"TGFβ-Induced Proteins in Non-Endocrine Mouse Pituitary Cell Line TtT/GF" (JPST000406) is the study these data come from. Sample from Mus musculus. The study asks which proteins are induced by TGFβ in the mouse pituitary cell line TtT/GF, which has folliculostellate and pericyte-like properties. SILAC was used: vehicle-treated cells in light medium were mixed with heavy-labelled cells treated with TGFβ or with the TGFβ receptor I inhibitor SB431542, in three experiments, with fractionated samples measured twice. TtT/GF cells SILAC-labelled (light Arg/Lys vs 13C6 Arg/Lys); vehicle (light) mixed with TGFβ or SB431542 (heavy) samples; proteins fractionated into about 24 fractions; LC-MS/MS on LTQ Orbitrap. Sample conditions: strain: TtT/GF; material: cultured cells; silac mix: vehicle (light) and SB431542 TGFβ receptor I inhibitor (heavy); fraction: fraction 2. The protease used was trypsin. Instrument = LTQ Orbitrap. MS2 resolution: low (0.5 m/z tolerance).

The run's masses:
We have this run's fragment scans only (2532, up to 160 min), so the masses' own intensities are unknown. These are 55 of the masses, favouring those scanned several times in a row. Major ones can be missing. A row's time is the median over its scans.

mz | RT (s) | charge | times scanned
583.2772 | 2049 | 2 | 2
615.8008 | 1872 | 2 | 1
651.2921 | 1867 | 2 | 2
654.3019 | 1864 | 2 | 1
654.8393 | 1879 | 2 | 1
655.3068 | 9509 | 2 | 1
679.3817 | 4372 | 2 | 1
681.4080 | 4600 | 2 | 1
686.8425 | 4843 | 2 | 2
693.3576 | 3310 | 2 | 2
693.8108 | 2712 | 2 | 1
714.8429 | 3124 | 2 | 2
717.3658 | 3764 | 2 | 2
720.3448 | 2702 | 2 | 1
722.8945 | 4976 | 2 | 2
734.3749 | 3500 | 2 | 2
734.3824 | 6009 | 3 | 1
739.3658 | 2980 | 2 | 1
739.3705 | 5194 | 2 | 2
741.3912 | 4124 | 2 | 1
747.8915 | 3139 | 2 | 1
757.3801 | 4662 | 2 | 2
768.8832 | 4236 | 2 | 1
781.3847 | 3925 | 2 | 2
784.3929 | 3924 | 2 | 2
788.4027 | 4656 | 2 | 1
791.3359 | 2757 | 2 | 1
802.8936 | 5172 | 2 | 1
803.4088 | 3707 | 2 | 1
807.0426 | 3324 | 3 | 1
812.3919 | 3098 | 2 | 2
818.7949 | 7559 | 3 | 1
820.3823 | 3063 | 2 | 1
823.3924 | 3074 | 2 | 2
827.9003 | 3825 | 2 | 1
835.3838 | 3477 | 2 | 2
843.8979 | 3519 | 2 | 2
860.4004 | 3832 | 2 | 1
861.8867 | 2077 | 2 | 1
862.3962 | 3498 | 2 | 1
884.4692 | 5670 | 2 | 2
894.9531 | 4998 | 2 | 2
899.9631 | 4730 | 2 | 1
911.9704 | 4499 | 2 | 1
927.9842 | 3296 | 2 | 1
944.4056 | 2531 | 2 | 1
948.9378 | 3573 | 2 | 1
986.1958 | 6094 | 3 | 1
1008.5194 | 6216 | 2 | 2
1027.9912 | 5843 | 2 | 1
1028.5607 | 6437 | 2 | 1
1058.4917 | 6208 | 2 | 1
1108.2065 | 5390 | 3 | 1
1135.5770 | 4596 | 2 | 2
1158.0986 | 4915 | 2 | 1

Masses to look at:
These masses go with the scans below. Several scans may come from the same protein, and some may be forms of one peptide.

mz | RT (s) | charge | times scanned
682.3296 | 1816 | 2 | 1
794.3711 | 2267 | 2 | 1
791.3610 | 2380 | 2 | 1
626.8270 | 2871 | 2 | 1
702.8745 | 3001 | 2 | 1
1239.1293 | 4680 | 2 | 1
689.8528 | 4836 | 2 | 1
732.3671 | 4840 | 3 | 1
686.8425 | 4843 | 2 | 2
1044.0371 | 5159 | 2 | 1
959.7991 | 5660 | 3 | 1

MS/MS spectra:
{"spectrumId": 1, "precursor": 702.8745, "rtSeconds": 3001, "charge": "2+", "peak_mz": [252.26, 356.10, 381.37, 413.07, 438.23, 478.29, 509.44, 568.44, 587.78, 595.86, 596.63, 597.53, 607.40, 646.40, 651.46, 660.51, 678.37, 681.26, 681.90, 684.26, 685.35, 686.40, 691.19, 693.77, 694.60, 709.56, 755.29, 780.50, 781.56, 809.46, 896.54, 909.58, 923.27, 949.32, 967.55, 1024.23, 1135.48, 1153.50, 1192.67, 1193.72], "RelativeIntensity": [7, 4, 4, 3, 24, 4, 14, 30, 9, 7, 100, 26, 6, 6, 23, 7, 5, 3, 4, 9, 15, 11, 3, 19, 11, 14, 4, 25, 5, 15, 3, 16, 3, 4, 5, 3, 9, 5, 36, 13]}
Ion assignments: y3 at 381.37, y4 at 438.23, y5 at 509.44, y6 at 596.63, y7 at 709.56, y8 at 780.50, y9 at 909.58, y11++ at 568.44, y12 at 1192.67, y13++ at 646.40, b8 at 809.46, b9 at 896.54, b10 at 967.55, b12 at 1153.50, b5-H2O at 478.29, b6-H2O at 607.40, b7-H2O at 678.37, y11 or b12-H2O at 1135.48, p-H2O++ at 693.77, y6 M+1 at 597.53, y12 M+1 at 1193.72
Call: LVGPEEALSAGEAR(+6.02)
ID confidence: 0.99
Source protein: Multifunctional procollagen lysine hydroxylase and glycosyltransferase LH3 (Plod3, Q9R0E1)

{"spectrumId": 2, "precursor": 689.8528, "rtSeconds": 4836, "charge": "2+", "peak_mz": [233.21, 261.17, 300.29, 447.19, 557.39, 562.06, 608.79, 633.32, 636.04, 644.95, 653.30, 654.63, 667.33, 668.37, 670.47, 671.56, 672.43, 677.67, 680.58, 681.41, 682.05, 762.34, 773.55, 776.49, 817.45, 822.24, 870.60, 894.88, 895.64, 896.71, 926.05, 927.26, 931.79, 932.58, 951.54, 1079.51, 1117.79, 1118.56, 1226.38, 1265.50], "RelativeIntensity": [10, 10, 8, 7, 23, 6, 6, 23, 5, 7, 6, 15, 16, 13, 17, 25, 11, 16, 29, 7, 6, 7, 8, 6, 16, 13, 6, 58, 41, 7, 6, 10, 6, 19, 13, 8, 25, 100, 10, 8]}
Ion assignments: y4 at 557.39, y5 at 670.47, y6 at 817.45, y7 at 932.58, y9 at 1118.56, y10 at 1265.50, y10++ at 633.32, b2 at 261.17, b4 at 447.19, b5 at 562.06, b7 at 822.24, b8 at 951.54, b9 at 1079.51, b10 at 1226.38, y5-NH3 at 653.30, a2 at 233.21
Call: IFGEDFIEQFK(+6.02)
ID confidence: 0.99
Source protein: Heat shock 70 kDa protein 12A (Hspa12a, Q8K0U4)

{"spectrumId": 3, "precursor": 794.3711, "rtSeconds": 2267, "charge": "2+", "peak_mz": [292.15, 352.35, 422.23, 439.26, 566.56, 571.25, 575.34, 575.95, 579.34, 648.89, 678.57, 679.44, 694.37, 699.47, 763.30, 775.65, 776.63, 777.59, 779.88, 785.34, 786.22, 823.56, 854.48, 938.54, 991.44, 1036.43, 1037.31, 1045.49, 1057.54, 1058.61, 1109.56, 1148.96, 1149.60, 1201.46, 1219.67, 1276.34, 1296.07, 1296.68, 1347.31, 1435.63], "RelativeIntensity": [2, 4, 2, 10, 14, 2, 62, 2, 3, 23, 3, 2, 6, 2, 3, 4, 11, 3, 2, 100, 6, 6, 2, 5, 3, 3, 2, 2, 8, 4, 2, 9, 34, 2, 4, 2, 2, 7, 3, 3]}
Ion assignments: y4 at 352.35, y6 at 579.34, y7 at 694.37, y8 at 823.56, y9 at 938.54, y11 at 1149.60, y11++ at 575.34, y12 at 1296.68, y12++ at 648.89, b2 at 292.15, b3 at 439.26, b13 at 1435.63, y11-H2O++ at 566.56, b3-NH3 at 422.23, b8-H2O at 991.44, b10-NH3 at 1219.67, a9 at 1109.56, p-H2O++ at 785.34
Call: QYFPNDEDQVGAAK(+6.02)
ID confidence: 0.99
Source protein: Prolyl 4-hydroxylase subunit alpha-1 (P4ha1, Q60715)

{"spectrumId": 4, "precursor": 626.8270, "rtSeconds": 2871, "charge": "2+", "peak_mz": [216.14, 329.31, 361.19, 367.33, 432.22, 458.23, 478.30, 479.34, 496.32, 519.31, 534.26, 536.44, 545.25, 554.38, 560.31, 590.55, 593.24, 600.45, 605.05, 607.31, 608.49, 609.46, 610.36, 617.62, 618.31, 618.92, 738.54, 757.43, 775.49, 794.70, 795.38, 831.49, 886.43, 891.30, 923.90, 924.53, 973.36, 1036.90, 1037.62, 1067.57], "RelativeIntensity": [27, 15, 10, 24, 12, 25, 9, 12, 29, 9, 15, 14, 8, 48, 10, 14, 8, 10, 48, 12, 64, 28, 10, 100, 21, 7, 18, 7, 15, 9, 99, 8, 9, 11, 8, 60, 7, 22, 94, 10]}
Ion assignments: y3 at 367.33, y4 at 496.32, y6 at 738.54, y7 at 795.38, y8 at 924.53, y9 at 1037.62, y9++ at 519.31, b2 at 216.14, b3 at 329.31, b4 at 458.23, b7 at 757.43, b8 at 886.43, b9 at 973.36, y4-H2O at 478.30, y4-NH3 at 479.34, p-H2O++ at 617.62
Call: SQLEGLEESVR(+6.02)
ID confidence: 0.99
Source protein: Plexin-B2 (Plxnb2, B2RXS4)

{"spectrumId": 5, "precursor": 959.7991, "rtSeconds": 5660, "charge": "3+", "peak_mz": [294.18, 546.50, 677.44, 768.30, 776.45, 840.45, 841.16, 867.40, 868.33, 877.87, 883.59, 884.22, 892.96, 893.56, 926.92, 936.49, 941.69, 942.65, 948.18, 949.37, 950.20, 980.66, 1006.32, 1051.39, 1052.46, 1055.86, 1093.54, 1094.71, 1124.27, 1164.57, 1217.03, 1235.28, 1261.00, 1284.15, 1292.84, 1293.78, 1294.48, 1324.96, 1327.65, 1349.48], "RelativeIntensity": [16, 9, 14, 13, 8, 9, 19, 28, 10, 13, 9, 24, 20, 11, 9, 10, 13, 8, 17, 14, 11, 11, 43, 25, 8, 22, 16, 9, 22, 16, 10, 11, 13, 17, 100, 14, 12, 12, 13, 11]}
Ion assignments: y2 at 294.18, y5 at 677.44, y6 at 776.45, y7 at 936.49, y8 at 1051.39, y9 at 1164.57, y10 at 1327.65, y15++ at 892.96, y17++ at 1006.32, y18++ at 1055.86, y19++ at 1124.27, y21++ at 1217.03, y22++ at 1261.00, y22+++ at 841.16, y24+++ at 926.92, b7 at 768.30, b8 at 867.40, b10 at 1093.54, b22++ at 1235.28, b23++ at 1292.84, b24++ at 1349.48, b8 M+1 at 868.33, y8 M+1 at 1052.46, b10 M+1 at 1094.71
Call: VEESGEHVILGTGELYLDC(+57.02)VMHDLR(+6.02)
ID confidence: 0.99
Source protein: 116 kDa U5 small nuclear ribonucleoprotein component (Eftud2, O08810)

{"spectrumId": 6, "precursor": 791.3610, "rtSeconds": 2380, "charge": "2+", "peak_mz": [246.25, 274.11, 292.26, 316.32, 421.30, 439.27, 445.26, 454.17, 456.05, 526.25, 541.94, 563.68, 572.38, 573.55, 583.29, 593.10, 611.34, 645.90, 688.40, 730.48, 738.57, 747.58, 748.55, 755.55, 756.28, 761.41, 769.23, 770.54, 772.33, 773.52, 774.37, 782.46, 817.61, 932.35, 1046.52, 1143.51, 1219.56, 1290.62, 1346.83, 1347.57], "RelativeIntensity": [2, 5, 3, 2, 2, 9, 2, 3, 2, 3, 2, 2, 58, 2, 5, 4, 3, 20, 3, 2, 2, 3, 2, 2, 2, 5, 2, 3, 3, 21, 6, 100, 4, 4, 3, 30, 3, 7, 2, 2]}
Compared with scan 3, the neutral mass is about 6.02 Da lighter. Shared peaks include scan 3's b2 and b3. Moved by the same mass, divided by the ion's charge: scan 3's y7 to 688.40, y9 to 932.35, y11 to 1143.51, y11++ to 572.38, y12 to 1290.62.
Ion assignments: y5 at 445.26, y7 at 688.40, y9 at 932.35, y10 at 1046.52, y11 at 1143.51, y11++ at 572.38, y12 at 1290.62, y12++ at 645.90, b2 at 292.26, b3 at 439.27, b2-H2O at 274.11, b3-H2O at 421.30, b10-NH3 at 1219.56, b12-NH3 at 1347.57, p-H2O++ at 782.46
Call: QYFPNDEDQVGAAK
ID confidence: 0.99
Source protein: Prolyl 4-hydroxylase subunit alpha-1 (P4ha1, Q60715)

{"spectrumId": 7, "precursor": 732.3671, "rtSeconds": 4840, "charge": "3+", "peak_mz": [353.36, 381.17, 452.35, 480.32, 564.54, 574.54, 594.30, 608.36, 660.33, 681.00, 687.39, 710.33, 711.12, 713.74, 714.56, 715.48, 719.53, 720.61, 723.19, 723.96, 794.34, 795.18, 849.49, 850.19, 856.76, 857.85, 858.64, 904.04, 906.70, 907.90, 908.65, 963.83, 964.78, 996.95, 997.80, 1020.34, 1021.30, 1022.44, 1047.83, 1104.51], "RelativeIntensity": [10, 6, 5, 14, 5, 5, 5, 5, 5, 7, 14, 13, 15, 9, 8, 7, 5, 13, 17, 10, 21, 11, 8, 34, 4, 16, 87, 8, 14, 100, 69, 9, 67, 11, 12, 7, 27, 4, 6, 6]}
Ion assignments: y9++ at 564.54, y11++ at 687.39, y13++ at 794.34, y14++ at 858.64, y15++ at 907.90, y16++ at 964.78, y17++ at 1021.30, y18+++ at 713.74, b4 at 381.17, b5 at 480.32, b6 at 608.36, b7 at 723.19, y14-H2O++ at 849.49
Call: GPLLVQDVVFTDEMAHFDR(+6.02)
ID confidence: 0.90
Source protein: Catalase (Cat, P24270)

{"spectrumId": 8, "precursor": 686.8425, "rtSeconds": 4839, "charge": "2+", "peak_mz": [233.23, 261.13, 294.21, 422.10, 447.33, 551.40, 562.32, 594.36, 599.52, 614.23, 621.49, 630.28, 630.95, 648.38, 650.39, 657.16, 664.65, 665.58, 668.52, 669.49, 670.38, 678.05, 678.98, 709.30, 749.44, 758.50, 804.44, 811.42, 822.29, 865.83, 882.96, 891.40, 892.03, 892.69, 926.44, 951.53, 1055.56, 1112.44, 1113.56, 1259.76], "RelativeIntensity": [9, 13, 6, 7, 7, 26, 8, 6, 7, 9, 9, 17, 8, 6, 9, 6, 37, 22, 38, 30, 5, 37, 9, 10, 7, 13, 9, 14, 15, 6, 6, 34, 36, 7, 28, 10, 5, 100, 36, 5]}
Against scan 2, the neutral mass is about 6.02 Da lighter. The peaks in common include that scan's b2, b4, b5, b7 and b8. Moved by the same mass: scan 2's y4 to 551.40, y5 to 664.65, y6 to 811.42, y7 to 926.44, y9 to 1112.44.
Ion assignments: y2 at 294.21, y3 at 422.10, y4 at 551.40, y5 at 664.65, y6 at 811.42, y7 at 926.44, y8 at 1055.56, y9 at 1112.44, y10 at 1259.76, y10++ at 630.28, b2 at 261.13, b4 at 447.33, b5 at 562.32, b6 at 709.30, b7 at 822.29, b8 at 951.53, y10-H2O++ at 621.49, b7-H2O at 804.44, a2 at 233.23, p-H2O++ at 678.05, y9 M+1 at 1113.56
Call: IFGEDFIEQFK
ID confidence: 0.99
Source protein: Heat shock 70 kDa protein 12A (Hspa12a, Q8K0U4)

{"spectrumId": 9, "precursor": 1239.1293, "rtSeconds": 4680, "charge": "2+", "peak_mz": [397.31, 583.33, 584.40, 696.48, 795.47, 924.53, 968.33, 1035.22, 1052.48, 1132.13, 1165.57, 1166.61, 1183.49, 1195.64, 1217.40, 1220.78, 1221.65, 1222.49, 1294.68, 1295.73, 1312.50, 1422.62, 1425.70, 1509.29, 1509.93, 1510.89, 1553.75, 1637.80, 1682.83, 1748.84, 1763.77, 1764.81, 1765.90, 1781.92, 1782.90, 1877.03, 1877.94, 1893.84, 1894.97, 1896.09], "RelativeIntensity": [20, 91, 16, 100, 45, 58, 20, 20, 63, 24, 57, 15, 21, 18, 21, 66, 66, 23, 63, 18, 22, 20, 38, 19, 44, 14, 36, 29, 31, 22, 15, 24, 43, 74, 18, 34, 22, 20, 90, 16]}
Ion assignments: y3 at 397.31, y5 at 583.33, y6 at 696.48, y7 at 795.47, y8 at 924.53, y9 at 1052.48, y10 at 1165.57, y11 at 1294.68, y12 at 1422.62, y13 at 1509.93, y14 at 1637.80, y15 at 1765.90, y16 at 1893.84, y19++ at 1132.13, b8 at 968.33, b10 at 1183.49, b11 at 1312.50, b12 at 1425.70, b13 at 1553.75, b14 at 1682.83, b15 at 1781.92, b16 at 1894.97, y15-NH3 at 1748.84, b15-H2O at 1763.77, b15-NH3 at 1764.81, y11 M+1 at 1295.73, y13 M+1 at 1510.89, b15 M+1 at 1782.90, b16 M+1 at 1896.09
Call: TLQQLQQQSQELQEVLGETDR(+6.02)
ID confidence: 0.99
Source protein: V-type proton ATPase subunit a (Tcirg1, Q91W06)

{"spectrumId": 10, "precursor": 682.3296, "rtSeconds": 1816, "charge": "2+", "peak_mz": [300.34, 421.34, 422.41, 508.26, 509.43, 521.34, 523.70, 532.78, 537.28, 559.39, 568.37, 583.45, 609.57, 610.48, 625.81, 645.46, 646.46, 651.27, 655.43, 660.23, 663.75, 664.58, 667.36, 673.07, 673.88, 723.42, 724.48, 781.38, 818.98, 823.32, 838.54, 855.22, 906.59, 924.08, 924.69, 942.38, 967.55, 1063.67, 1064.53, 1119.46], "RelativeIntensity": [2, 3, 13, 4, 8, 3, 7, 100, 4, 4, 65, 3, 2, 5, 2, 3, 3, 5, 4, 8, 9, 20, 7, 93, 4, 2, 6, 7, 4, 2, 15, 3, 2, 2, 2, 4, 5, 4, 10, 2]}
Ion assignments: y4 at 422.41, y5 at 509.43, y6 at 610.48, y7 at 667.36, y8 at 724.48, y9 at 781.38, y10 at 838.54, y11 at 967.55, y12 at 1064.53, y12++ at 532.78, y13++ at 568.37, b3 at 300.34, b6 at 583.45, b11 at 942.38, b5-H2O at 508.26, p-H2O++ at 673.07
Call: LDAPEGGGGTSPSGR(+6.02)
ID confidence: 0.99
Source protein: Protocadherin 7 (Pcdh7, A0A0A6YY83)

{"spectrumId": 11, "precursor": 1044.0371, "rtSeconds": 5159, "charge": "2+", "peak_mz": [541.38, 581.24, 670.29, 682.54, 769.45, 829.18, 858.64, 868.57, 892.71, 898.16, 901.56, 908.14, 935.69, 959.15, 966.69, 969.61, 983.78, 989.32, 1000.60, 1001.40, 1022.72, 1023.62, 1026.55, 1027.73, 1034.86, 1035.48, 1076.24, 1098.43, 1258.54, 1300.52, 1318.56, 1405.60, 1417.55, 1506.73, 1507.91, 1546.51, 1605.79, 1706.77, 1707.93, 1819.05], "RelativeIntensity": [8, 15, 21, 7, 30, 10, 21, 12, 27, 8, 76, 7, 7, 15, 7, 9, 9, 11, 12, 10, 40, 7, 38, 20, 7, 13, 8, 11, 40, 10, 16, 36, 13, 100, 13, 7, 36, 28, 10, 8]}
Ion assignments: y5 at 541.38, y6 at 670.29, y7 at 769.45, y8 at 868.57, y9 at 969.61, y10 at 1098.43, y11 at 1258.54, y12 at 1405.60, y13 at 1506.73, y14 at 1605.79, y16++ at 901.56, y17++ at 959.15, b6 at 581.24, b7 at 682.54, b8 at 829.18, b9 at 989.32, b12 at 1318.56, b13 at 1417.55, b14 at 1546.51, b12-H2O at 1300.52, a16 at 1706.77, p-H2O++ at 1034.86, y13 M+1 at 1507.91
Call: VADPVVTFC(+57.02)ETVVETSSLK(+6.02)
ID confidence: 0.99
Source protein: 116 kDa U5 small nuclear ribonucleoprotein component (Eftud2, O08810)

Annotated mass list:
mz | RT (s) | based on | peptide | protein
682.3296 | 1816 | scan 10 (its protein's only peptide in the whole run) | LDAPEGGGGTSPSGR(+6.02) | Pcdh7 (rests on one peptide)
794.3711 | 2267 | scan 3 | QYFPNDEDQVGAAK(+6.02) | P4ha1
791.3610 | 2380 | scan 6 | QYFPNDEDQVGAAK | P4ha1
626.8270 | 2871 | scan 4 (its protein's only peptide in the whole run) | SQLEGLEESVR(+6.02) | Plxnb2 (rests on one peptide)
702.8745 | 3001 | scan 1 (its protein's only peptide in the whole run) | LVGPEEALSAGEAR(+6.02) | Plod3 (rests on one peptide)
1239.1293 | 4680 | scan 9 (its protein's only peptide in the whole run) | TLQQLQQQSQELQEVLGETDR(+6.02) | Tcirg1 (rests on one peptide)
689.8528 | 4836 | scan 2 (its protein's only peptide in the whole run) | IFGEDFIEQFK(+6.02) | Hspa12a (rests on one peptide)
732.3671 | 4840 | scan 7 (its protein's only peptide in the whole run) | GPLLVQDVVFTDEMAHFDR(+6.02) | Cat (rests on one peptide)
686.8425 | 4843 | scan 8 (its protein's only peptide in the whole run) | IFGEDFIEQFK | Hspa12a (rests on one peptide)
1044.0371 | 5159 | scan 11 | VADPVVTFC(+57.02)ETVVETSSLK(+6.02) | Eftud2
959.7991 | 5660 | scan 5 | VEESGEHVILGTGELYLDC(+57.02)VMHDLR(+6.02) | Eftud2

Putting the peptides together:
- Scans 5 and 11: 2 peptides of 116 kDa U5 small nuclear ribonucleoprotein component (Eftud2, O08810). These scans cover residues 620-644 and 654-672 of its 971 residues.